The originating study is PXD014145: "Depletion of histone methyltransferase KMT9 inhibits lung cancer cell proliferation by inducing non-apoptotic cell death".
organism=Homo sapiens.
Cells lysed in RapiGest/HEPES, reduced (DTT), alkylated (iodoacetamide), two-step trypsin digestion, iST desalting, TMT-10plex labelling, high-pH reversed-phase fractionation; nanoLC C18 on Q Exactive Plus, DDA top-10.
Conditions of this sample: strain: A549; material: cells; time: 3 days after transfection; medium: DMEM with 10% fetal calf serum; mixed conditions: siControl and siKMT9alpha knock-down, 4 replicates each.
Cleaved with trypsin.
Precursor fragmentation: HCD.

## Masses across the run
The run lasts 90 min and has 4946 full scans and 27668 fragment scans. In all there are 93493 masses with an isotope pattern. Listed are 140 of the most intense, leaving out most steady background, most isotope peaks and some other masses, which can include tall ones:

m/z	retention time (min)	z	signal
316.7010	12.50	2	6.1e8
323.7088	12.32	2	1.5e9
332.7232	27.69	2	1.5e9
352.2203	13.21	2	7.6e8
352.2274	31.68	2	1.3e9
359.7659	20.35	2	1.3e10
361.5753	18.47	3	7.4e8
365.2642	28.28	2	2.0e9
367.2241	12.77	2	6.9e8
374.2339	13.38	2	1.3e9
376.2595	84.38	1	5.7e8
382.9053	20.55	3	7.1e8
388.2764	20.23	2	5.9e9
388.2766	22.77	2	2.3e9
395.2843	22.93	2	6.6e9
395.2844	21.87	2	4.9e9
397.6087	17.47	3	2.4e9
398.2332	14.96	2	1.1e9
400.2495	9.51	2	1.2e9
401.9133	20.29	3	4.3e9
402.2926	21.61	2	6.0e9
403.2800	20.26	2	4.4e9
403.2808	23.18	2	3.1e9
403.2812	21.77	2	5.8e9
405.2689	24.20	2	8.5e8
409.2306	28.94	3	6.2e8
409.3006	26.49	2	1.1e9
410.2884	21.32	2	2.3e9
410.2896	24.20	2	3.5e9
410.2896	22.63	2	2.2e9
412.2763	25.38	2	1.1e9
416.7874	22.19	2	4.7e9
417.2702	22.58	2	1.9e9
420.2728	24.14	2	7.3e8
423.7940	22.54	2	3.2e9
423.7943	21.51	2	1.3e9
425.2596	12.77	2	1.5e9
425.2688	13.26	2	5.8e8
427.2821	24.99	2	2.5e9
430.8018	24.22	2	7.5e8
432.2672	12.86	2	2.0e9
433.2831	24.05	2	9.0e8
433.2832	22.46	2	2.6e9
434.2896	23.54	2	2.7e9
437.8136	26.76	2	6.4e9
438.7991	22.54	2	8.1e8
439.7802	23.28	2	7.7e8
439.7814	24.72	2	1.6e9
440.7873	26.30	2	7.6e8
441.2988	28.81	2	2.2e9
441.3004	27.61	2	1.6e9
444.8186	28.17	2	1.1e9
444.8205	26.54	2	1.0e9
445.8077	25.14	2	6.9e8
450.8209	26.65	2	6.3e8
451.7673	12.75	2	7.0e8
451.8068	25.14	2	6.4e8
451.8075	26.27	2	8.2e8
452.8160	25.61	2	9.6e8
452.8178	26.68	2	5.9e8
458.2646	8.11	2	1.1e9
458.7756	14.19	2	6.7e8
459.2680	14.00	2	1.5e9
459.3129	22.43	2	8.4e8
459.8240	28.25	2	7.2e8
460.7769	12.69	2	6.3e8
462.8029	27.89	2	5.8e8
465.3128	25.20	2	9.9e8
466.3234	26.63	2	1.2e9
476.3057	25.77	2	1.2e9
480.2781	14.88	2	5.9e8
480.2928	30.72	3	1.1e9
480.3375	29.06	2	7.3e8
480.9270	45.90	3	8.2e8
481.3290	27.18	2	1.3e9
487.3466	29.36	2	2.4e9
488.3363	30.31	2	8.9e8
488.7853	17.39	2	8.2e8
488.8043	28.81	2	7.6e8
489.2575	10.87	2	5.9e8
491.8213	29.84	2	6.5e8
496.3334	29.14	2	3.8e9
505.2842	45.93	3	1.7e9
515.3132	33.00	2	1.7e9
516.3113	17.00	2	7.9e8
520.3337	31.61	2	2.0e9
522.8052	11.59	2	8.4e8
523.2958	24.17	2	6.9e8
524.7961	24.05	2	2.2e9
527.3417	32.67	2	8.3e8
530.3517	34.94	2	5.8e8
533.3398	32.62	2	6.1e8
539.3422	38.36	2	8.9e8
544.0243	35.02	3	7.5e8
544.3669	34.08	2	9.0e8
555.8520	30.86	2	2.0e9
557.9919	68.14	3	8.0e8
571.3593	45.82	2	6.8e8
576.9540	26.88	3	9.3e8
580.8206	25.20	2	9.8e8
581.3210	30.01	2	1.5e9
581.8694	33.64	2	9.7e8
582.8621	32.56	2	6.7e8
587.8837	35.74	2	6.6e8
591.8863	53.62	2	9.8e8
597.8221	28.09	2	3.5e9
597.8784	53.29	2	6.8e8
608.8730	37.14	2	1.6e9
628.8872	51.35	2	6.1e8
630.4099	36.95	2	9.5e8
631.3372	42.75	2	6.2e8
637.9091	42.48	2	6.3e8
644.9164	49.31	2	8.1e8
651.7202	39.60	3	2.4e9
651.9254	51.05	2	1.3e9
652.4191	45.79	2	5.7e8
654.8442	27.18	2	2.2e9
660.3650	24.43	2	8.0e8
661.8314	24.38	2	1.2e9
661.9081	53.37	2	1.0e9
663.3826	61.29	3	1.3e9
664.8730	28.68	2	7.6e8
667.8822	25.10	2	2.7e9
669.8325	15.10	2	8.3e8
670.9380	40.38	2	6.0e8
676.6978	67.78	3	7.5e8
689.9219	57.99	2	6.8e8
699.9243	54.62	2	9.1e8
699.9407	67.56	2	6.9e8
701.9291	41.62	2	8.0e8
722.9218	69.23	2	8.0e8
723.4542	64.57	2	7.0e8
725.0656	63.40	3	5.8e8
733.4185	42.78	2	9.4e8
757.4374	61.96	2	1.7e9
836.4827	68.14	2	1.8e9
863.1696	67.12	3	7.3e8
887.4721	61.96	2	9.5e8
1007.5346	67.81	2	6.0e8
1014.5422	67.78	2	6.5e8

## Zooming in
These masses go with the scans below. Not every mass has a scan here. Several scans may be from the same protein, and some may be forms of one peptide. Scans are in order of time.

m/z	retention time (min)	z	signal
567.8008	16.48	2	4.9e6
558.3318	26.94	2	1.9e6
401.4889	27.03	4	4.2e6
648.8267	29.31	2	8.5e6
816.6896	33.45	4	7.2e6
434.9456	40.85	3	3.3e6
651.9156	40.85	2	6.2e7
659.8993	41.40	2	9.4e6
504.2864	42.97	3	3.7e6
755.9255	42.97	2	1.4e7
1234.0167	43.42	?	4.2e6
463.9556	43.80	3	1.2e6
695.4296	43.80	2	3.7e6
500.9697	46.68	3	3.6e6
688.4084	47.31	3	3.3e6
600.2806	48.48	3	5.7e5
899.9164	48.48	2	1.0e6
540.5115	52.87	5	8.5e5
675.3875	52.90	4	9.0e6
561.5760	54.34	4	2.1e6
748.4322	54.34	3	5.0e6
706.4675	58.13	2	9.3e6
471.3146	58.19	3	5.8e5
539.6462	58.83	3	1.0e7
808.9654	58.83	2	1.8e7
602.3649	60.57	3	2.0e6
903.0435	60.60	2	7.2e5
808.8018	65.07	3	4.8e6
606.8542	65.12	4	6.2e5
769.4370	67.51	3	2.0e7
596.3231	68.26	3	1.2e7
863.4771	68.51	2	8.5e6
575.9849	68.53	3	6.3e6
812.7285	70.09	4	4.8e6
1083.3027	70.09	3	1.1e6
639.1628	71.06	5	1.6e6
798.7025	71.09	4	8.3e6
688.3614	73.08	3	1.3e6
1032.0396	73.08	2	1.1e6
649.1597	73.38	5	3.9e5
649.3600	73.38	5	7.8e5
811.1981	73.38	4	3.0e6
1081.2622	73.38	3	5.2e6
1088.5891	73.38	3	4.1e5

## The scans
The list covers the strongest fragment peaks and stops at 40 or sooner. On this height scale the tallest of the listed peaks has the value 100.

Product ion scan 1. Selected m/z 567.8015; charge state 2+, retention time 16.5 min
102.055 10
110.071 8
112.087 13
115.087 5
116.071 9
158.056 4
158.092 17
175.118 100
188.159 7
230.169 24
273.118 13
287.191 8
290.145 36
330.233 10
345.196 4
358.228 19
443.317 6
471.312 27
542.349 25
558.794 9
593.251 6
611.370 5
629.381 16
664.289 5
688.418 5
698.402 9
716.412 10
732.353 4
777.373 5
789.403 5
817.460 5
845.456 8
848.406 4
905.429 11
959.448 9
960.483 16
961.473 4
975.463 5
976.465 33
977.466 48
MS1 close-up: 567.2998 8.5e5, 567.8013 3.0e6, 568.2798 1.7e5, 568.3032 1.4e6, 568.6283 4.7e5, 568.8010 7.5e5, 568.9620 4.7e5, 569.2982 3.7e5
Annotated peaks:
mz,ion
175.118,y1 +R
290.145,y2 +D
593.251,y5 +SSE
664.289,y6 +A
777.373,y7 +L
848.406,y8 +A
287.191,b1 +[TMT6plex]-G
358.228,b2 +A
471.312,b3 +L
542.349,b4 +A
629.381,b5 +S
716.412,b6 +S
845.456,b7 +E
960.483,b8 +D
158.092,y1-NH3
273.118,y2-NH3
611.370,b5-H2O
698.402,b6-H2O
330.233,a2
443.317,a3
688.418,a6
817.460,a7
558.794,parent-H2O++
102.055,Imm-E
112.087,Imm-R-NH3
230.169,intact tag
Top candidate: [TMT6plex]-GALASSEDR
How sure: confident
Next best: none close

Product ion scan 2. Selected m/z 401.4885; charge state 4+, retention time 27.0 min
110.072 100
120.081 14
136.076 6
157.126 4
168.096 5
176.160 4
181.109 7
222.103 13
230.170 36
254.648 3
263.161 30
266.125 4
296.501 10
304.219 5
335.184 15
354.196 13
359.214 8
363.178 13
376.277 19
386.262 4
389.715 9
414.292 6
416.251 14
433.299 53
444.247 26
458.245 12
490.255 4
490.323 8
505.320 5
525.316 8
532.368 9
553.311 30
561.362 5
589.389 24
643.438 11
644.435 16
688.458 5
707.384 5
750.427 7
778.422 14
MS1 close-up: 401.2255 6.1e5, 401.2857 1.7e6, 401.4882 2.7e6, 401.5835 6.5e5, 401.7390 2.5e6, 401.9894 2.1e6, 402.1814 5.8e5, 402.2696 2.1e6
Annotated peaks:
mz,ion
376.277,y1 +K[TMT6plex]
433.299,y2 +G
532.368,y3 +V
589.389,y4 +G
688.458,y5 +V
416.251,b1 +[TMT6plex]-W
553.311,b2 +H
707.384,b4 +PG
354.196,b4++
778.422,b5 +A
389.715,b5++
458.245,b6++ +H
525.316,a2
750.427,a5
266.125,internal-GAH
363.178,internal-HPGA
110.072,Imm-H
230.170,intact tag
Top candidate: [TMT6plex]-WHPGAHVGVGK[TMT6plex]
How sure: confident
Next best: none close

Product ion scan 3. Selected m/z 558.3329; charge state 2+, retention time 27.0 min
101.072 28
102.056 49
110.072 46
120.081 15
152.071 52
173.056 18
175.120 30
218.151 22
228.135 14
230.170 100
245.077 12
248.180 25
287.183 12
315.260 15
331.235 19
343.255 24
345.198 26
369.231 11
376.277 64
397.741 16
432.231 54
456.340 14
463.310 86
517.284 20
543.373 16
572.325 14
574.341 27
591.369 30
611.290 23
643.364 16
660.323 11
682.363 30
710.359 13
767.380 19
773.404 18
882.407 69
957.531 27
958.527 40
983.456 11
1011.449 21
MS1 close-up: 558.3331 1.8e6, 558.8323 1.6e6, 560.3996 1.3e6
Annotated peaks:
mz,ion
175.120,y1 +R
660.323,y6
773.404,y7 +L
343.255,b1 +[TMT6plex]-I
456.340,b2 +L
543.373,b3 +S
369.231,b5++ +HG
397.741,b6++ +G
315.260,a1
110.072,Imm-H
120.081,Imm-F
230.170,intact tag
Top candidate: [TMT6plex]-ILSHGGFR
How sure: fairly confident
Next best: none close

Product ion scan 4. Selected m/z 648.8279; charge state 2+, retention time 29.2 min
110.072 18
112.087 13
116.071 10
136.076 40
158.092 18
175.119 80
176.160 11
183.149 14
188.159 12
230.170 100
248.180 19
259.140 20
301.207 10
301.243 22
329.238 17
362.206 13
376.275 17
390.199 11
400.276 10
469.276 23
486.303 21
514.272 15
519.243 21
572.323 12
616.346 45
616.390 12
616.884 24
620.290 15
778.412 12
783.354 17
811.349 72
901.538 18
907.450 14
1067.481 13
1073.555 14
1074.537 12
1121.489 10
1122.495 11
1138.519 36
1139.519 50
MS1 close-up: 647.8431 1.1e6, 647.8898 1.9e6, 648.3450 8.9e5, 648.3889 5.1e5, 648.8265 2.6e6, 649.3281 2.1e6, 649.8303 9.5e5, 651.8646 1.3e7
Annotated peaks:
mz,ion
175.119,y1 +R
486.303,y4 +PLT
778.412,y6 +EY
907.450,y7 +E
390.199,b1 +[TMT6plex]-C[Carbamidomethyl]
519.243,b2 +E
811.349,b4 +EY
158.092,y1-NH3
259.140,y2-NH3
469.276,y4-NH3
362.206,a1
620.290,a3
783.354,a4
112.087,Imm-R-NH3
136.076,Imm-Y
230.170,intact tag
Top candidate: [TMT6plex]-C[Carbamidomethyl]EEYPLTR
How sure: confident
Next best: none close

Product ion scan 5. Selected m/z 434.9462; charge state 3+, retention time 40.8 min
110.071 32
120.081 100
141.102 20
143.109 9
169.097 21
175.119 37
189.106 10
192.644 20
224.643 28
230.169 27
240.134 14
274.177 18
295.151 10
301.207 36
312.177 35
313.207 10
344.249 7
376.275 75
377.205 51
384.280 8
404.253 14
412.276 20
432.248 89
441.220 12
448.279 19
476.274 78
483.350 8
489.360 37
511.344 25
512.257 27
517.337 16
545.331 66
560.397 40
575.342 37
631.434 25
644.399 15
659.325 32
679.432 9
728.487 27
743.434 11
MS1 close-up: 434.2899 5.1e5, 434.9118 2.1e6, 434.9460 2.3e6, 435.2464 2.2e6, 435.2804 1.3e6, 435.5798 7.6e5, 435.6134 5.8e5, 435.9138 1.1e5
Annotated peaks:
mz,ion
376.275,y1 +K[TMT6plex]
489.360,y2 +L
560.397,y3 +A
631.434,y4 +A
728.487,y5 +P
377.205,b1 +[TMT6plex]-M[Oxidation]
476.274,b2 +V
575.342,b3 +V
743.434,b5 +PA
412.276,b2-CH4SO
511.344,b3-CH4SO
679.432,b5-CH4SO
448.279,a2
240.134,internal-PAA
230.169,intact tag
Top candidate: [TMT6plex]-M[Oxidation]VVPAALK[TMT6plex]
How sure: confident
Next best: none close
Probably co-isolated: [TMT6plex]-AMLVFAEHR (3+, m/z 434.91): y1 175.119, y2 312.177, b2 432.248, y3 441.220, y4 512.257, b3 545.331, b4 644.399, y5 659.325

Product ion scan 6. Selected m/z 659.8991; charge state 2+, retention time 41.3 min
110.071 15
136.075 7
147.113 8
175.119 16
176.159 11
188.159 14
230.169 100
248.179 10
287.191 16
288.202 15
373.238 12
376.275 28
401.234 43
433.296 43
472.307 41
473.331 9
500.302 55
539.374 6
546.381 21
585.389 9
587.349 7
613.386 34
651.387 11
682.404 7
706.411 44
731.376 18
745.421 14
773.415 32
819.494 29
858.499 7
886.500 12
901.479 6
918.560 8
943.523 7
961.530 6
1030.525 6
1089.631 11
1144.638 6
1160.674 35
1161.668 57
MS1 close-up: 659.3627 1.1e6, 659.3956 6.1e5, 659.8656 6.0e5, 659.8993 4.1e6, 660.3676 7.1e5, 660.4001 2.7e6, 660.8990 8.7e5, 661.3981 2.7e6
Annotated peaks:
mz,ion
376.275,y1 +K[TMT6plex]
433.296,y2 +G
546.381,y3 +L
706.411,y4 +C[Carbamidomethyl]
819.494,y5 +I
918.560,y6 +V
287.191,b1 +[TMT6plex]-G
401.234,b2 +N
500.302,b3 +V
613.386,b4 +I
773.415,b5 +C[Carbamidomethyl]
886.500,b6 +L
943.523,b7 +G
373.238,a2
472.307,a3
585.389,a4
745.421,a5
858.499,a6
651.387,parent-NH3++
230.169,intact tag
Top candidate: [TMT6plex]-GNVIC[Carbamidomethyl]LGK[TMT6plex]
How sure: confident
Next best: none close
Probably co-isolated: [TMT6plex]-GLESDVAELR (2+, m/z 659.36): y1 175.119, y2 288.202, y5 587.349, b5 731.376, b7 901.479, b8 1030.525

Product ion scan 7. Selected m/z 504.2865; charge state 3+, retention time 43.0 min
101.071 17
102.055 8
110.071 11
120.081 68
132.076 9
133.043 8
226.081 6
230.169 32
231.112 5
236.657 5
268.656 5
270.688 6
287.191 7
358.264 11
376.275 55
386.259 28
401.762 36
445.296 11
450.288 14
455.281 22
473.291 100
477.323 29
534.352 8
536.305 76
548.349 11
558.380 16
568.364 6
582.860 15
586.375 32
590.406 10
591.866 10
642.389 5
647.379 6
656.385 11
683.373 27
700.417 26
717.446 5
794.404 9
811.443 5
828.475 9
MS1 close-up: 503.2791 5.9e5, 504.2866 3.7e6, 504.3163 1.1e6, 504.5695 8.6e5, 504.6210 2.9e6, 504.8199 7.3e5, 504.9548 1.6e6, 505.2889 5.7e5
Annotated peaks:
mz,ion
376.275,y1 +K[TMT6plex]
536.305,y2 +C[Carbamidomethyl]
268.656,y2++
683.373,y3 +F
287.191,b1 +[TMT6plex]-G
386.259,b2 +V
473.291,b3 +S
586.375,b4 +I
700.417,b5 +N
828.475,b6 +Q
794.404,y4-NH3
455.281,b3-H2O
568.364,b4-H2O
358.264,a2
445.296,a3
558.380,a4
101.071,Imm-Q
120.081,Imm-F
133.043,Imm-C(cam)
230.169,intact tag
Top candidate: [TMT6plex]-GVSINQFC[Carbamidomethyl]K[TMT6plex]
How sure: confident
Next best: none close

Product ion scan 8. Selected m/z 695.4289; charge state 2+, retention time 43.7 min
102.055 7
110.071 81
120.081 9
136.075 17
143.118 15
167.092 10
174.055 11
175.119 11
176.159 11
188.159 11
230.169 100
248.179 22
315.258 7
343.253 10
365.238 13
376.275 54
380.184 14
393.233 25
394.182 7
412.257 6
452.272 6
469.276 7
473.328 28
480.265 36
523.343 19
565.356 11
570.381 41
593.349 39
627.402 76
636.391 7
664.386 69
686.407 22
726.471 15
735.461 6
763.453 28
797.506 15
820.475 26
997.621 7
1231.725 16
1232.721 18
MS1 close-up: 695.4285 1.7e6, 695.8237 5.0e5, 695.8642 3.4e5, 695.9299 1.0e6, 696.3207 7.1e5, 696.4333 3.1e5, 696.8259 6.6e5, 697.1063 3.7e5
Annotated peaks:
mz,ion
376.275,y1 +K[TMT6plex]
473.328,y2 +P
570.381,y3 +P
627.402,y4 +G
726.471,y5 +V
797.506,y6 +A
997.621,y8 +SL
393.233,b1 +[TMT6plex]-Y
480.265,b2 +S
593.349,b3 +L
664.386,b4 +A
763.453,b5 +V
820.475,b6 +G
365.238,a1
452.272,a2
565.356,a3
636.391,a4
735.461,a5
136.075,Imm-Y
230.169,intact tag
Top candidate: [TMT6plex]-YSLAVGPPK[TMT6plex]
How sure: confident
Next best: none close

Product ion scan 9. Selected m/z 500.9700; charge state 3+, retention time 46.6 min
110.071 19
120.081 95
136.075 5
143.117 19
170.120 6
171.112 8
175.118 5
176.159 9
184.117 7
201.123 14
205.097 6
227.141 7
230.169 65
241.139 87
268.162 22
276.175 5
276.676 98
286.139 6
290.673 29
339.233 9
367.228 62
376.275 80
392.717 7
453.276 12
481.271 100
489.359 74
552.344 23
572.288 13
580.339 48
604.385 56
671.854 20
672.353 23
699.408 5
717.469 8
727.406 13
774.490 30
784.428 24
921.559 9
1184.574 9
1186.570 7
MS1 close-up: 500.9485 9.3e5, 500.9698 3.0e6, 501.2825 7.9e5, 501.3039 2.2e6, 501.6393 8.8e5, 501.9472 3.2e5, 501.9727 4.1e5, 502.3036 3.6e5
Annotated peaks:
mz,ion
376.275,y1 +K[TMT6plex]
489.359,y2 +L
604.385,y3 +D
717.469,y4 +L
774.490,y5 +G
921.559,y6 +F
367.228,b1 +[TMT6plex]-H
184.117,b1++
481.271,b2 +N
241.139,b2++
580.339,b3 +V
290.673,b3++
727.406,b4 +F
784.428,b5 +G
392.717,b5++
339.233,a1
453.276,a2
552.344,a3
699.408,a4
143.117,internal-GL-CO
171.112,internal-GL
205.097,internal-FG
286.139,internal-GLD
110.071,Imm-H
120.081,Imm-F
230.169,intact tag
Top candidate: [TMT6plex]-HNVFGLDLK[TMT6plex]
How sure: confident
Next best: none close

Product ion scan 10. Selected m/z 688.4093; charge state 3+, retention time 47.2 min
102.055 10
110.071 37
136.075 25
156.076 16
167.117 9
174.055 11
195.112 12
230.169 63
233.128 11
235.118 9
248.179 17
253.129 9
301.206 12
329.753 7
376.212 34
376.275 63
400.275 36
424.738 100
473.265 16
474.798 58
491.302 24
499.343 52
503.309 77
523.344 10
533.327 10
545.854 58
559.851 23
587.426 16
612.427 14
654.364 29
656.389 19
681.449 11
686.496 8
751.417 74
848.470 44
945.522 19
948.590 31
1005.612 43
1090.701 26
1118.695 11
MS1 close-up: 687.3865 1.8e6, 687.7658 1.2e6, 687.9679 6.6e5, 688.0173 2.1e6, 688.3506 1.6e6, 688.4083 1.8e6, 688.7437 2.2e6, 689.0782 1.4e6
Annotated peaks:
mz,ion
376.275,y1 +K[TMT6plex]
491.302,y2 +D
654.364,y3 +Y
751.417,y4 +P
376.212,y4++
848.470,y5 +P
424.738,y5++
945.522,y6 +P
473.265,y6++
587.426,b1 +[TMT6plex]-K[TMT6plex]
686.496,b2 +V
948.590,b4 +FD
474.798,b4++
1005.612,b5 +G
503.309,b5++
1118.695,b6 +I
559.851,b6++
1090.701,a6
167.117,internal-PP-CO
195.112,internal-PP
136.075,Imm-Y
230.169,intact tag
Top candidate: [TMT6plex]-K[TMT6plex]VFDGIPPPYDK[TMT6plex]
How sure: confident
Next best: none close

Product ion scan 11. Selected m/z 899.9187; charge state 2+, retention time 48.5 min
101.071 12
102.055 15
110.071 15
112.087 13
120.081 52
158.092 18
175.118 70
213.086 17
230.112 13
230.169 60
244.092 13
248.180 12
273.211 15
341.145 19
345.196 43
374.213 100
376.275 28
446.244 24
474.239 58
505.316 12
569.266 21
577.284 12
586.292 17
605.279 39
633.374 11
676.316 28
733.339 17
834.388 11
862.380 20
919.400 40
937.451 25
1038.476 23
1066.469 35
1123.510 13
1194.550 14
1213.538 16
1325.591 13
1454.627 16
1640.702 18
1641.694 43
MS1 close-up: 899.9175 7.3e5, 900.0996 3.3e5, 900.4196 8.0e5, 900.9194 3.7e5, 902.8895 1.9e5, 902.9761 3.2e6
Annotated peaks:
mz,ion
175.118,y1 +R
374.213,y3 +QA
586.292,y5 +PD
937.451,y8 +GFF
1123.510,y10 +GE
1194.550,y11 +A
1325.591,y12 +M
1454.627,y13 +E
345.196,b1 +[TMT6plex]-D
474.239,b2 +E
605.279,b3 +M
676.316,b4 +A
733.339,b5 +G
862.380,b6 +E
919.400,b7 +G
1066.469,b8 +F
1213.538,b9 +F
158.092,y1-NH3
569.266,y5-NH3
446.244,a2
577.284,a3
834.388,a6
1038.476,a8
213.086,internal-PD
244.092,internal-DQ
341.145,internal-PDQ
101.071,Imm-Q
102.055,Imm-E
112.087,Imm-R-NH3
120.081,Imm-F
230.169,intact tag
Top candidate: [TMT6plex]-DEMAGEGFFPDQAR
How sure: confident
Next best: none close

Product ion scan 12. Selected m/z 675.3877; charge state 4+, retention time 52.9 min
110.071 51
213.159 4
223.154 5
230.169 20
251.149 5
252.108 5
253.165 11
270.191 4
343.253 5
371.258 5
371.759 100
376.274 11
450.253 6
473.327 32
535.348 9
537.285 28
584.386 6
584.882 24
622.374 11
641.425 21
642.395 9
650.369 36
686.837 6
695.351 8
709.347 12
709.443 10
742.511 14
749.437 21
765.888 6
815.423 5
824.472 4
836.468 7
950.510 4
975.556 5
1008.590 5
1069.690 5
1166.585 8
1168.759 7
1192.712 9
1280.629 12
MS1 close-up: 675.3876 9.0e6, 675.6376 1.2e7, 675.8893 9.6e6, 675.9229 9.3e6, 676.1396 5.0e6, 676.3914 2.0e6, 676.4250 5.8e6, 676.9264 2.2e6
Annotated peaks:
mz,ion
376.274,y1 +K[TMT6plex]
473.327,y2 +P
742.511,y4 +LR
371.759,y4++
1069.690,y7 +LVD
535.348,y7++
1168.759,y8 +V
584.882,y8++
641.425,y9++ +L
975.556,y16++
450.253,b2 +[TMT6plex]-GY
537.285,b3 +S
650.369,b4 +L
749.437,b5 +V
836.468,b6 +S
950.510,b8 +GG
1166.585,b10 +TD
1280.629,b11 +N
709.347,b12++ +H
765.888,b13++ +L
815.423,b14++ +V
622.374,a4
213.159,internal-LV
223.154,internal-HL-CO
251.149,internal-HL
252.108,internal-NH
270.191,internal-LR
110.071,Imm-H
230.169,intact tag
Top candidate: [TMT6plex]-GYSLVSGGTDNHLVLVDLRPK[TMT6plex]
How sure: confident
Next best: none close

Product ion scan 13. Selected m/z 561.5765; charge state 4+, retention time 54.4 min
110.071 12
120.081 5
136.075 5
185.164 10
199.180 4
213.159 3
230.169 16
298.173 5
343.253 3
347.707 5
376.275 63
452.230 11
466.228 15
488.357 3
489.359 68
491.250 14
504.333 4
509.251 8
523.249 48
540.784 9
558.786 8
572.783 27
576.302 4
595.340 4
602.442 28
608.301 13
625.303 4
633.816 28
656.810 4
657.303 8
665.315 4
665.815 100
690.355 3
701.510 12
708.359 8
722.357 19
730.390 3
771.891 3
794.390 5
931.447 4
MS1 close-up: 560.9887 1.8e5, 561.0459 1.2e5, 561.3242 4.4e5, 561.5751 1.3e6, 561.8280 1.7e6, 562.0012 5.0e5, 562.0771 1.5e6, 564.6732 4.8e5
Annotated peaks:
mz,ion
376.275,y1 +K[TMT6plex]
489.359,y2 +L
602.442,y3 +I
701.510,y4 +V
794.390,b6
931.447,b7 +H
466.228,b7++
523.249,b8++ +N
572.783,b9++ +V
608.301,b10++ +A
665.815,b11++ +D
722.357,b12++ +L
771.891,b13++ +V
730.390,b6-CH4SO
656.810,b11-H2O++
657.303,b11-NH3++
185.164,internal-LV-CO
213.159,internal-LV
110.071,Imm-H
230.169,intact tag
Top candidate: [TMT6plex]-GTM[Oxidation]TTGHNVADLVVILK[TMT6plex]
How sure: confident
Next best: none close

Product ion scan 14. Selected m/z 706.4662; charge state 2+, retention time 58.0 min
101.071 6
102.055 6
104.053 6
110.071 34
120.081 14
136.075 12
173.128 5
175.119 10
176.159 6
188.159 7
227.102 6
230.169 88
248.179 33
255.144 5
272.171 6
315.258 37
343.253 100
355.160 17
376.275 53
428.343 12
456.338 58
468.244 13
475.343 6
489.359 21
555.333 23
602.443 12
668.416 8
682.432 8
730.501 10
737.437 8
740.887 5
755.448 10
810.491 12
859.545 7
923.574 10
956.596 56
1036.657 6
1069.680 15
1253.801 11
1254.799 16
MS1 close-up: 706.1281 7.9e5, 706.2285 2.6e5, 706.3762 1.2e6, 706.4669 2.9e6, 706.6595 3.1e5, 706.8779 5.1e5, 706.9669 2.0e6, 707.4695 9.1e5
Annotated peaks:
mz,ion
376.275,y1 +K[TMT6plex]
489.359,y2 +I
602.443,y3 +L
730.501,y4 +Q
859.545,y5 +E
956.596,y6 +P
1069.680,y7 +L
343.253,b1 +[TMT6plex]-L
456.338,b2 +L
682.432,b4 +PE
810.491,b5 +Q
923.574,b6 +L
1036.657,b7 +I
315.258,a1
428.343,a2
227.102,internal-PE
355.160,internal-PEQ
468.244,internal-LPEQ
101.071,Imm-Q
102.055,Imm-E
230.169,intact tag
Top candidate: [TMT6plex]-LLPEQLIK[TMT6plex]
How sure: fairly confident
Next best: [TMT6plex]-LLPEQIIK[TMT6plex], doubtful
I/L variants: identical fragment masses.

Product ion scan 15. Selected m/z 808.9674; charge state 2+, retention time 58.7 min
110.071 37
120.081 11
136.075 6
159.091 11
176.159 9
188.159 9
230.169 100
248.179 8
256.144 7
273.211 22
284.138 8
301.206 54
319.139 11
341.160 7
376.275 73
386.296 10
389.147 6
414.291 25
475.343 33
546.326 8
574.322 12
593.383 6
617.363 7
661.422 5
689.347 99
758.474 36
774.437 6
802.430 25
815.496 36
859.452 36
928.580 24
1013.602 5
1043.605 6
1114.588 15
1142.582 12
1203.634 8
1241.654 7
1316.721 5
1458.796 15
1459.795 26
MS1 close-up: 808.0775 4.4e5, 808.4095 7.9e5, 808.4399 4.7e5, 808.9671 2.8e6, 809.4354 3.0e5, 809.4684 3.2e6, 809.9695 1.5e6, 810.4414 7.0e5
Annotated peaks:
mz,ion
376.275,y1 +K[TMT6plex]
475.343,y2 +V
661.422,y3 +W
758.474,y4 +P
815.496,y5 +G
928.580,y6 +L
1043.605,y7 +D
1203.634,y8 +C[Carbamidomethyl]
1316.721,y9 +L
301.206,b1 +[TMT6plex]-A
414.291,b2 +L
574.322,b3 +C[Carbamidomethyl]
689.347,b4 +D
802.430,b5 +L
859.452,b6 +G
1142.582,b8 +PW
1241.654,b9 +V
273.211,a1
386.296,a2
546.326,a3
774.437,a5
1114.588,a8
256.144,internal-PW-CO
284.138,internal-PW
341.160,internal-GPW
389.147,internal-LC[Carbamidomethyl]D
159.091,Imm-W
230.169,intact tag
Top candidate: [TMT6plex]-ALC[Carbamidomethyl]DLGPWVK[TMT6plex]
How sure: confident
Next best: none close

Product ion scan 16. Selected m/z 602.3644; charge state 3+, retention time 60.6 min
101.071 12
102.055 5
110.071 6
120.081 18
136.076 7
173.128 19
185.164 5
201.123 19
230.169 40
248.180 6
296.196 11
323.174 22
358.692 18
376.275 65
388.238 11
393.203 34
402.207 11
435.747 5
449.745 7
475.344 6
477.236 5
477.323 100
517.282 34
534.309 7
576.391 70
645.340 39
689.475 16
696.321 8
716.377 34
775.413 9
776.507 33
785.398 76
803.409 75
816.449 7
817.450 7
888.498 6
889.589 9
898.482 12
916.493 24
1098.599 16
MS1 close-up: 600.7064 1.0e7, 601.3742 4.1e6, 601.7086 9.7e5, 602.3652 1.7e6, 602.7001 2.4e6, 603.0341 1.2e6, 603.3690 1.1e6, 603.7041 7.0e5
Annotated peaks:
mz,ion
376.275,y1 +K[TMT6plex]
477.323,y2 +T
576.391,y3 +V
689.475,y4 +L
776.507,y5 +S
889.589,y6 +L
388.238,b2 +[TMT6plex]-SA
517.282,b3 +E
645.340,b4 +Q
716.377,b5 +A
803.409,b6 +S
916.493,b7 +I
785.398,b6-H2O
898.482,b7-H2O
1098.599,b9-H2O
775.413,a6
888.498,a7
173.128,internal-SI-CO
201.123,internal-SI
101.071,Imm-Q
102.055,Imm-E
230.169,intact tag
Top candidate: [TMT6plex]-SAEQASILSLVTK[TMT6plex]
How sure: confident
Next best: none close

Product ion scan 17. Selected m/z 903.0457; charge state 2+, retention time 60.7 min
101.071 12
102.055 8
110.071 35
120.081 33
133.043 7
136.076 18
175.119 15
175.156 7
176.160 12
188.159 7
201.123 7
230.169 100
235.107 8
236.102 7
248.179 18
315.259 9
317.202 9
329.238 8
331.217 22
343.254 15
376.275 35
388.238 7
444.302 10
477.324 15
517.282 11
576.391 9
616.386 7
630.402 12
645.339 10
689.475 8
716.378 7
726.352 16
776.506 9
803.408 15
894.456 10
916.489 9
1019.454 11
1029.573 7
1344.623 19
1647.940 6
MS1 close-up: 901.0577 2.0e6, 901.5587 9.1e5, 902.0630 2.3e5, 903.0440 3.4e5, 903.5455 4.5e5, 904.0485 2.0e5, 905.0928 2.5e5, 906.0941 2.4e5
Same neutral mass as scan 16, in a different charge state and at about the same time. Shared peaks include scan 16's b5, b6, b7, y1, y2, y3, y4 and y5.
Annotated peaks:
mz,ion
376.275,y1 +K[TMT6plex]
477.324,y2 +T
576.391,y3 +V
689.475,y4 +L
776.506,y5 +S
317.202,b1 +[TMT6plex]-S
388.238,b2 +A
517.282,b3 +E
645.339,b4 +Q
716.378,b5 +A
803.408,b6 +S
916.489,b7 +I
1029.573,b8 +L
101.071,Imm-Q
102.055,Imm-E
230.169,intact tag
Top candidate: [TMT6plex]-SAEQASILSLVTK[TMT6plex]
How sure: confident
Next best: none close

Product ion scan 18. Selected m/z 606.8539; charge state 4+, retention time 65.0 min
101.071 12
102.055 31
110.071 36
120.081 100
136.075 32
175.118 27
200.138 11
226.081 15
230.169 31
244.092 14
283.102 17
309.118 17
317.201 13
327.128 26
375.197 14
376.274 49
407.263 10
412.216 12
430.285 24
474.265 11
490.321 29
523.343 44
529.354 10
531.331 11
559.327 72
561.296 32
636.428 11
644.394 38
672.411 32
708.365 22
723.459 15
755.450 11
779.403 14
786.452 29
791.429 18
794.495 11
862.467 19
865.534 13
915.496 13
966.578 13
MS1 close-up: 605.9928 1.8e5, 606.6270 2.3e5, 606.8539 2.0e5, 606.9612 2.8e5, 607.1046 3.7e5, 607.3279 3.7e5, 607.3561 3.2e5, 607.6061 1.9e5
Annotated peaks:
mz,ion
376.274,y1 +K[TMT6plex]
523.343,y2 +F
636.428,y3 +L
723.459,y4 +S
794.495,y5 +A
865.534,y6 +A
966.578,y7 +T
755.450,y12++
317.201,b1 +[TMT6plex]-S
430.285,b2 +I
559.327,b3 +E
672.411,b4 +L
786.452,b5 +N
915.496,b6 +E
531.331,a3
226.081,internal-NE-H2O
244.092,internal-NE
407.263,internal-PPLV
102.055,Imm-E
110.071,Imm-H
120.081,Imm-F
230.169,intact tag
Top candidate: [TMT6plex]-SIELNEPPLVHTAASLFK[TMT6plex]
How sure: confident
Next best: none close

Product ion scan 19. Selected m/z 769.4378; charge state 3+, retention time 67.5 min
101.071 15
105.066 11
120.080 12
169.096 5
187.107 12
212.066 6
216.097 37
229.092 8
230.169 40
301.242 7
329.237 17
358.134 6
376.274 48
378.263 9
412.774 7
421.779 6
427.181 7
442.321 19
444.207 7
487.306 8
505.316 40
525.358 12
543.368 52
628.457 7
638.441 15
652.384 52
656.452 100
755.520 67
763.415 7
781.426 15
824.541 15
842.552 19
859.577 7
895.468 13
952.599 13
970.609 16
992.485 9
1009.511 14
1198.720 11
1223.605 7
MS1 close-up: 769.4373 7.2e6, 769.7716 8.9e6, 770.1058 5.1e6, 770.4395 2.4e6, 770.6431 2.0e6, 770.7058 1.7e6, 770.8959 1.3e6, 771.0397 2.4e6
Annotated peaks:
mz,ion
376.274,y1 +K[TMT6plex]
505.316,y2 +E
652.384,y3 +F
781.426,y4 +E
895.468,y5 +N
1009.511,y6 +N
1223.605,y8 +DV
329.237,b1 +[TMT6plex]-V
442.321,b2 +L
543.368,b3 +T
656.452,b4 +L
755.520,b5 +V
842.552,b6 +S
970.609,b7 +Q
1198.720,b9 +ID
487.306,y2-H2O
763.415,y4-H2O
992.485,y6-NH3
525.358,b3-H2O
638.441,b4-H2O
824.541,b6-H2O
952.599,b7-H2O
301.242,a1
628.457,a4
169.096,internal-VS-H2O
187.107,internal-VS
216.097,internal-SQ
229.092,internal-NN
358.134,internal-NNE
444.207,internal-SQID
101.071,Imm-Q
120.080,Imm-F
230.169,intact tag
Top candidate: [TMT6plex]-VLTLVSQIDVNNEFEK[TMT6plex]
How sure: confident
Next best: none close

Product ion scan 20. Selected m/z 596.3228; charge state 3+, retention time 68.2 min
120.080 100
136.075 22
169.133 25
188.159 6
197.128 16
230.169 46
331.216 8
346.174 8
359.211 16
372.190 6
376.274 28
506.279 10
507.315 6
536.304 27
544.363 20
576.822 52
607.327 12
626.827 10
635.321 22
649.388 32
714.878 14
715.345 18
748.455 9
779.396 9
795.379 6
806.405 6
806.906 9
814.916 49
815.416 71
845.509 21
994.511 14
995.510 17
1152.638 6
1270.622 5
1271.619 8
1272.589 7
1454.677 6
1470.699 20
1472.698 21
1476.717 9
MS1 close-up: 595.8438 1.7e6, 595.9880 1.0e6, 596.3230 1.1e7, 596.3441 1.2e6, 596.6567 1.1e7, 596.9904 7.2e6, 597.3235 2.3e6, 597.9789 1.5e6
Annotated peaks: -
Top candidate: no peptide assigned

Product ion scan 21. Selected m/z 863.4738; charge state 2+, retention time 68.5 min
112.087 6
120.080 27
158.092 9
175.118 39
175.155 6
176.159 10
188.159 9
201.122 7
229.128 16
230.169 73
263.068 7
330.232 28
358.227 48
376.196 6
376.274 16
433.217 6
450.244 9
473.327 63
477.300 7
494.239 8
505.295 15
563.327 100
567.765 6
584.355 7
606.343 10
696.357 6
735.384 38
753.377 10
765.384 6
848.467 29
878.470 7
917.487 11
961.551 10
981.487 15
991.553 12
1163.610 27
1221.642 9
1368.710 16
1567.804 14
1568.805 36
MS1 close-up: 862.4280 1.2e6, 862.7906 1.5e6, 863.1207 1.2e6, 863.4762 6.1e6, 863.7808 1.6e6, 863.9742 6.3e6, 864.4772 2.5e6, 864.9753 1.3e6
Annotated peaks:
mz,ion
175.118,y1 +R
450.244,y4 +GFA
563.327,y5 +I
765.384,y7 +SD
878.470,y8 +L
991.553,y9 +L
1221.642,y11 +TE
1368.710,y12 +F
358.227,b1 +[TMT6plex]-Q
505.295,b2 +F
606.343,b3 +T
735.384,b4 +E
848.467,b5 +L
961.551,b6 +L
1163.610,b8 +SD
158.092,y1-NH3
229.128,y2-NH3
376.196,y3-NH3
433.217,y4-NH3
330.232,a1
477.300,a2
201.122,internal-LS
112.087,Imm-R-NH3
120.080,Imm-F
230.169,intact tag
Top candidate: [TMT6plex]-QFTELLSDIGFAR
How sure: confident
Next best: none close

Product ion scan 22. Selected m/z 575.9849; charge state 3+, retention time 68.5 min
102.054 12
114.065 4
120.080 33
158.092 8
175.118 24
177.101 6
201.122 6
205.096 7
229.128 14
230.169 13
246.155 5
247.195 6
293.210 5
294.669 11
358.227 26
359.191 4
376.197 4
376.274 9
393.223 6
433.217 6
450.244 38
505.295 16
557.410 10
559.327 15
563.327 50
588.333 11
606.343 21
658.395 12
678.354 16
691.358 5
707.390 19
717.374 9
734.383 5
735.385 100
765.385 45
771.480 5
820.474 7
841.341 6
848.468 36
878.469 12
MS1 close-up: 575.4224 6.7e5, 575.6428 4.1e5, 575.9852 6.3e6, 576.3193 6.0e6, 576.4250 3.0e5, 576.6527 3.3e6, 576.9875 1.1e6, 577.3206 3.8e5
The same neutral mass as scan 21, in a different charge state and at about the same time. Recurring here: that scan's b3, b4, b5, y1, y4, y5, y7 and y8.
Annotated peaks:
mz,ion
175.118,y1 +R
246.155,y2 +A
393.223,y3 +F
450.244,y4 +G
563.327,y5 +I
678.354,y6 +D
765.385,y7 +S
878.469,y8 +L
358.227,b1 +[TMT6plex]-Q
505.295,b2 +F
606.343,b3 +T
735.385,b4 +E
848.468,b5 +L
158.092,y1-NH3
229.128,y2-NH3
376.197,y3-NH3
433.217,y4-NH3
588.333,b3-H2O
717.374,b4-H2O
707.390,a4
820.474,a5
177.101,internal-GF-CO
201.122,internal-LS
205.096,internal-GF
102.054,Imm-E
120.080,Imm-F
230.169,intact tag
Top candidate: [TMT6plex]-QFTELLSDIGFAR
How sure: confident
Next best: none close

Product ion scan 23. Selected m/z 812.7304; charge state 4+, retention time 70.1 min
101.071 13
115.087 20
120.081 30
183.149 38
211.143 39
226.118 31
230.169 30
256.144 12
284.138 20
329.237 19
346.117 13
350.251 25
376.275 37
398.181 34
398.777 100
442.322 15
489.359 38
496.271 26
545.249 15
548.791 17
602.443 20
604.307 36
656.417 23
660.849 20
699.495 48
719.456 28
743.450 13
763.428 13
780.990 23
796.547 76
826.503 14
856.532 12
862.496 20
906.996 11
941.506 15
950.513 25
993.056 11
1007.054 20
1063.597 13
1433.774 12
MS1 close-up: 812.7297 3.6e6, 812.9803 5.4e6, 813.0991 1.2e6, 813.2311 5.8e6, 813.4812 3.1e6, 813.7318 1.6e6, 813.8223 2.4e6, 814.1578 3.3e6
Annotated peaks:
mz,ion
376.275,y1 +K[TMT6plex]
489.359,y2 +L
602.443,y3 +L
699.495,y4 +P
350.251,y4++
796.547,y5 +P
398.777,y5++
329.237,b1 +[TMT6plex]-V
442.322,b2 +L
656.417,b4 +VD
743.450,b5 +S
856.532,b6 +L
906.996,b14++
950.513,b15++ +S
1007.054,b16++ +L
1063.597,b17++ +L
941.506,b15-H2O++
183.149,internal-PL-CO
211.143,internal-PL
226.118,internal-PQ
101.071,Imm-Q
230.169,intact tag
Top candidate: [TMT6plex]-VLVDSLVEDDRTLQSLLTPQPPLLK[TMT6plex]
How sure: confident
Next best: none close

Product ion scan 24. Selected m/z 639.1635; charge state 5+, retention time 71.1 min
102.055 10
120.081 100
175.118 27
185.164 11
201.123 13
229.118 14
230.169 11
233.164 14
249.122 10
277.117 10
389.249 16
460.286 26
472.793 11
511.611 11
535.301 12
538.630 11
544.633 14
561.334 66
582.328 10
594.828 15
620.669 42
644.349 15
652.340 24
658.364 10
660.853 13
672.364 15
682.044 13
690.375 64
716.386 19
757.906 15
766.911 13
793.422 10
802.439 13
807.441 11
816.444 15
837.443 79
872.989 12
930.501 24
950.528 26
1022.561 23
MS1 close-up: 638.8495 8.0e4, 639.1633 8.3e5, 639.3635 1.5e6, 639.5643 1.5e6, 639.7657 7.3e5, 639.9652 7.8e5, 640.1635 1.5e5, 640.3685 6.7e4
Annotated peaks:
mz,ion
175.118,y1 +R
389.249,y3 +TL
460.286,y4 +A
561.334,y5 +T
690.375,y6 +E
837.443,y7 +F
950.528,y8 +L
716.386,b8++
766.911,b9++ +T
511.611,b9+++
816.444,b10++ +V
544.633,b10+++
872.989,b11++ +L
582.328,b11+++
930.501,b12++ +D
620.669,b12+++
658.364,b13+++ +L
1022.561,b14++ +A
682.044,b14+++
672.364,y6-H2O
757.906,b9-H2O++
807.441,b10-H2O++
201.123,internal-TV
229.118,internal-LD
249.122,internal-FE-CO
277.117,internal-FE
102.055,Imm-E
120.081,Imm-F
230.169,intact tag
Top candidate: IK[TMT6plex]EDEDDK[TMT6plex]TVLDLAVVLFETATLR
How sure: confident
Next best: none close

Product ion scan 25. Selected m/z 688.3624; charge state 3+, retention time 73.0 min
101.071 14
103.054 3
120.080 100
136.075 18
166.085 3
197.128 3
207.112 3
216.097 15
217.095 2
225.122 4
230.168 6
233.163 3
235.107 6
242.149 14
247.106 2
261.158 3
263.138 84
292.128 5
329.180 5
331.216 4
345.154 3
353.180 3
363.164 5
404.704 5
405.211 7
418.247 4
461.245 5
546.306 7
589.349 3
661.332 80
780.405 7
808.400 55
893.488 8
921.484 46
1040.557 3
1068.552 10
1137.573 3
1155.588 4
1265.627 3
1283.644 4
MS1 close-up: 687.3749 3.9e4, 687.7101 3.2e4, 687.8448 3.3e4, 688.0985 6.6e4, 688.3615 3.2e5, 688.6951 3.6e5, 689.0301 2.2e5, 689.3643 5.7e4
Annotated peaks:
mz,ion
166.085,y1 +F
263.138,y2 +P
331.216,b1 +[TMT6plex]-T
418.247,b2 +S
546.306,b3 +Q
661.332,b4 +D
808.400,b5 +F
921.484,b6 +L
1068.552,b7 +F
1155.588,b8 +S
1283.644,b9 +Q
1137.573,b8-H2O
1265.627,b9-H2O
780.405,a5
893.488,a6
1040.557,a7
207.112,internal-FS-CO
216.097,internal-SQ
217.095,internal-FS-H2O
233.163,internal-FL-CO
235.107,internal-FS
242.149,internal-QL
261.158,internal-FL
292.128,internal-QY
329.180,internal-SQL
345.154,internal-FSQ-H2O
363.164,internal-FSQ
405.211,internal-LQY
101.071,Imm-Q
120.080,Imm-F
136.075,Imm-Y
230.168,intact tag
Top candidate: [TMT6plex]-TSQDFLFSQLQYLPF
How sure: confident
Next best: none close

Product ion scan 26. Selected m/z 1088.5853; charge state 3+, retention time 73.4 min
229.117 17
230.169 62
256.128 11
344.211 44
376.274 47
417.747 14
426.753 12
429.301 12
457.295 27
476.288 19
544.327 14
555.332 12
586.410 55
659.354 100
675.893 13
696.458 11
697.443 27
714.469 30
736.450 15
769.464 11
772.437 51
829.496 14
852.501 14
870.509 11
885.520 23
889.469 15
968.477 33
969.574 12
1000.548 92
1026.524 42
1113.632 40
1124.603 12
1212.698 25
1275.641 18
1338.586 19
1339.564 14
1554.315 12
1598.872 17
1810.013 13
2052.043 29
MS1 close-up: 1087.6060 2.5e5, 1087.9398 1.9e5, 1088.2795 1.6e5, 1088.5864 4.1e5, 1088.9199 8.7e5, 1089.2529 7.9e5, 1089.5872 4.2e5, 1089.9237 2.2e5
Annotated peaks: -
Top candidate: no reliable match

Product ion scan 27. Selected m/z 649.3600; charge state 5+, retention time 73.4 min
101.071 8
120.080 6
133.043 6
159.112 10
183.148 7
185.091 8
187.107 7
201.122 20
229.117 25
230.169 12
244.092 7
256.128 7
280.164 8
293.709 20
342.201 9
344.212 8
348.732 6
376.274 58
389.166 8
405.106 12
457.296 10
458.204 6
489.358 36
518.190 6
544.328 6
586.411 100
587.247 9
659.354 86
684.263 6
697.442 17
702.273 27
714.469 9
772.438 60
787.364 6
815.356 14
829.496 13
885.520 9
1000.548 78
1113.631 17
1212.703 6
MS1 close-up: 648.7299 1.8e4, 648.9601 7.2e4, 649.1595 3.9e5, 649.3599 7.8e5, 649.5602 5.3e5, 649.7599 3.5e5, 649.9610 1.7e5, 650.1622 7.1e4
Annotated peaks:
mz,ion
376.274,y1 +K[TMT6plex]
489.358,y2 +L
586.411,y3 +P
293.709,y3++
714.469,y4 +Q
829.496,y5 +D
344.212,b1 +[TMT6plex]-N
457.296,b2 +L
544.328,b3 +S
659.354,b4 +D
772.438,b5 +L
885.520,b6 +I
1000.548,b7 +D
1113.631,b8 +L
1212.703,b9 +V
697.442,y4-NH3
159.112,internal-SV-CO
185.091,internal-PS
187.107,internal-SV
201.122,internal-LS
229.117,internal-DL
244.092,internal-DQ
342.201,internal-DLI
389.166,internal-SSVD
405.106,internal-C[Carbamidomethyl]ED
458.204,internal-PSLC[Carbamidomethyl]
518.190,internal-LC[Carbamidomethyl]ED
587.247,internal-PSLC[Carbamidomethyl]E
702.273,internal-PSLC[Carbamidomethyl]ED
101.071,Imm-Q
133.043,Imm-C(cam)
230.169,intact tag
Top candidate: [TMT6plex]-NLSDLIDLVPSLC[Carbamidomethyl]EDLLSSVDQPLK[TMT6plex] at M+1
How sure: confident
Next best: none close

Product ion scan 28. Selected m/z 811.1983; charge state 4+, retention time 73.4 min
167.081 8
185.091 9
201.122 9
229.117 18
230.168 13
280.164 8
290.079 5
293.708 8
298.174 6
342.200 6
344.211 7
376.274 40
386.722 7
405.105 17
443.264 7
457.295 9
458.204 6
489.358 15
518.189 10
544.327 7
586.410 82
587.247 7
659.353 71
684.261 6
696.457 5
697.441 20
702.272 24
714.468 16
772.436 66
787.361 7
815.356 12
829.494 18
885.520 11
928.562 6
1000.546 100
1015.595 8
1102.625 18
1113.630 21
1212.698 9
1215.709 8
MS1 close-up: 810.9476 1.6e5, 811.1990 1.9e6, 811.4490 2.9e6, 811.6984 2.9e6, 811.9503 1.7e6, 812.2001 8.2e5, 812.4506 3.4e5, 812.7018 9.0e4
Annotated peaks:
mz,ion
376.274,y1 +K[TMT6plex]
489.358,y2 +L
586.410,y3 +P
293.708,y3++
714.468,y4 +Q
829.494,y5 +D
928.562,y6 +V
1015.595,y7 +S
1102.625,y8 +S
1215.709,y9 +L
344.211,b1 +[TMT6plex]-N
457.295,b2 +L
544.327,b3 +S
659.353,b4 +D
772.436,b5 +L
885.520,b6 +I
1000.546,b7 +D
1113.630,b8 +L
1212.698,b9 +V
696.457,y4-H2O
697.441,y4-NH3
167.081,internal-PS-H2O
185.091,internal-PS
201.122,internal-LS
229.117,internal-DL
280.164,internal-PSL-H2O
290.079,internal-C[Carbamidomethyl]E
298.174,internal-PSL
342.200,internal-DLI
405.105,internal-C[Carbamidomethyl]ED
458.204,internal-PSLC[Carbamidomethyl]
518.189,internal-LC[Carbamidomethyl]ED
587.247,internal-PSLC[Carbamidomethyl]E
702.272,internal-PSLC[Carbamidomethyl]ED
230.168,intact tag
Top candidate: [TMT6plex]-NLSDLIDLVPSLC[Carbamidomethyl]EDLLSSVDQPLK[TMT6plex]
How sure: confident
Next best: none close

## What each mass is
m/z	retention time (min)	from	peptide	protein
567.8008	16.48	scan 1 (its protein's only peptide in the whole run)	[TMT6plex]-GALASSEDR	TAPBPL (rests on one peptide)
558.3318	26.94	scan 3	[TMT6plex]-ILSHGGFR	ILF2
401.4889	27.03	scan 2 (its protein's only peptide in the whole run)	[TMT6plex]-WHPGAHVGVGK[TMT6plex]	MRPL27 (rests on one peptide)
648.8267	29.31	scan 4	[TMT6plex]-C[Carbamidomethyl]EEYPLTR	NUP205
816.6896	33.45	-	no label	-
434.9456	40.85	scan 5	[TMT6plex]-M[Oxidation]VVPAALK[TMT6plex]	RPL13A (or a close relative)
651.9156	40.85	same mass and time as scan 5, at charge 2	[TMT6plex]-M[Oxidation]VVPAALK[TMT6plex]	RPL13A (or a close relative)
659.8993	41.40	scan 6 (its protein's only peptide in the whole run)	[TMT6plex]-GNVIC[Carbamidomethyl]LGK[TMT6plex]	NLRP2 (rests on one peptide)
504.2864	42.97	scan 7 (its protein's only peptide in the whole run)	[TMT6plex]-GVSINQFC[Carbamidomethyl]K[TMT6plex]	MRPL11 (rests on one peptide)
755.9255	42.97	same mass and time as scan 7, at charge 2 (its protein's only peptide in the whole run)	[TMT6plex]-GVSINQFC[Carbamidomethyl]K[TMT6plex]	MRPL11 (rests on one peptide)
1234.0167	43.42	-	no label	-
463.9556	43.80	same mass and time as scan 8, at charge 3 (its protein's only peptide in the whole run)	[TMT6plex]-YSLAVGPPK[TMT6plex]	SPTY2D1 (rests on one peptide)
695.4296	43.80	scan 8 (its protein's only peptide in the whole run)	[TMT6plex]-YSLAVGPPK[TMT6plex]	SPTY2D1 (rests on one peptide)
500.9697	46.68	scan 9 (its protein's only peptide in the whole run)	[TMT6plex]-HNVFGLDLK[TMT6plex]	DDX10 (rests on one peptide)
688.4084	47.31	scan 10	[TMT6plex]-K[TMT6plex]VFDGIPPPYDK[TMT6plex]	RPL13A (or a close relative)
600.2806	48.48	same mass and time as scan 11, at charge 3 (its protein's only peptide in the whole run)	[TMT6plex]-DEMAGEGFFPDQAR	TOR4A (rests on one peptide)
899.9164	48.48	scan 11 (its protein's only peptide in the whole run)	[TMT6plex]-DEMAGEGFFPDQAR	TOR4A (rests on one peptide)
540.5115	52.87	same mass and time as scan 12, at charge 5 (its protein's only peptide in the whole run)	[TMT6plex]-GYSLVSGGTDNHLVLVDLRPK[TMT6plex]	SHMT2 (rests on one peptide)
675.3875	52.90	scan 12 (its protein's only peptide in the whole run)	[TMT6plex]-GYSLVSGGTDNHLVLVDLRPK[TMT6plex]	SHMT2 (rests on one peptide)
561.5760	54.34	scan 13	[TMT6plex]-GTM[Oxidation]TTGHNVADLVVILK[TMT6plex]	ILF2
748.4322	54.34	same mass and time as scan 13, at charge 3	[TMT6plex]-GTM[Oxidation]TTGHNVADLVVILK[TMT6plex]	ILF2
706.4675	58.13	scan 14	[TMT6plex]-LLPEQLIK[TMT6plex]	NUP205 (or a close relative)
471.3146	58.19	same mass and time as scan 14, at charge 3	[TMT6plex]-LLPEQLIK[TMT6plex]	NUP205 (or a close relative)
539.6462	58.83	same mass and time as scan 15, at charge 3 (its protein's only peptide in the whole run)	[TMT6plex]-ALC[Carbamidomethyl]DLGPWVK[TMT6plex]	VKORC1L1 (rests on one peptide)
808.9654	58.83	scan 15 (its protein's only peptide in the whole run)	[TMT6plex]-ALC[Carbamidomethyl]DLGPWVK[TMT6plex]	VKORC1L1 (rests on one peptide)
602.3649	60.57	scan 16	[TMT6plex]-SAEQASILSLVTK[TMT6plex]	ILF2
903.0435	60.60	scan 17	[TMT6plex]-SAEQASILSLVTK[TMT6plex]	ILF2
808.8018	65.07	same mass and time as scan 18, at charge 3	[TMT6plex]-SIELNEPPLVHTAASLFK[TMT6plex]	PSMB6
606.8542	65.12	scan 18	[TMT6plex]-SIELNEPPLVHTAASLFK[TMT6plex]	PSMB6
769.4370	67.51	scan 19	[TMT6plex]-VLTLVSQIDVNNEFEK[TMT6plex]	NUP205
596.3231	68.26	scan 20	no label	-
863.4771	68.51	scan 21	[TMT6plex]-QFTELLSDIGFAR	DHX57
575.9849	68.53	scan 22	[TMT6plex]-QFTELLSDIGFAR	DHX57
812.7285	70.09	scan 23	[TMT6plex]-VLVDSLVEDDRTLQSLLTPQPPLLK[TMT6plex]	NUP205
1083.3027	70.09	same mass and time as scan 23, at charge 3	[TMT6plex]-VLVDSLVEDDRTLQSLLTPQPPLLK[TMT6plex]	NUP205
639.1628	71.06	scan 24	IK[TMT6plex]EDEDDK[TMT6plex]TVLDLAVVLFETATLR	HSP90B1
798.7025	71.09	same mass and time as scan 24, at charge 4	IK[TMT6plex]EDEDDK[TMT6plex]TVLDLAVVLFETATLR	HSP90B1
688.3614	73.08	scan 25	[TMT6plex]-TSQDFLFSQLQYLPF	NUP205
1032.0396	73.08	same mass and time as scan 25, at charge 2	[TMT6plex]-TSQDFLFSQLQYLPF	NUP205
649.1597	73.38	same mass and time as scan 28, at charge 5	[TMT6plex]-NLSDLIDLVPSLC[Carbamidomethyl]EDLLSSVDQPLK[TMT6plex]	CAPZB
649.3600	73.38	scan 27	[TMT6plex]-NLSDLIDLVPSLC[Carbamidomethyl]EDLLSSVDQPLK[TMT6plex] at M+1	CAPZB
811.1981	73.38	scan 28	[TMT6plex]-NLSDLIDLVPSLC[Carbamidomethyl]EDLLSSVDQPLK[TMT6plex]	CAPZB
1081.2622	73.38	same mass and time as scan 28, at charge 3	[TMT6plex]-NLSDLIDLVPSLC[Carbamidomethyl]EDLLSSVDQPLK[TMT6plex]	CAPZB
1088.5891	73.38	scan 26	no label	-

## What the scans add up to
- Scans 3, 13, 16 and 17: 3 peptides of Interleukin enhancer-binding factor 2 (ILF2, Q12905). These scans cover residues 68-80, 111-127 and 320-327 of its 390 residues.
- Scans 4, 14, 19, 23 and 25: 5 peptides of Nuclear pore complex protein Nup205 (NUP205, Q92621). These scans cover residues 85-92, 186-201, 698-705, 1086-1100 and 1524-1548 of its 2012 residues. 1 of the peptides could also come from a close relative.
- Scans 5 and 10: 2 peptides of Large ribosomal subunit protein uL13 (RPL13A, P40429). These scans cover residues 103-114 and 118-125 of its 203 residues. Each could also come from a close relative.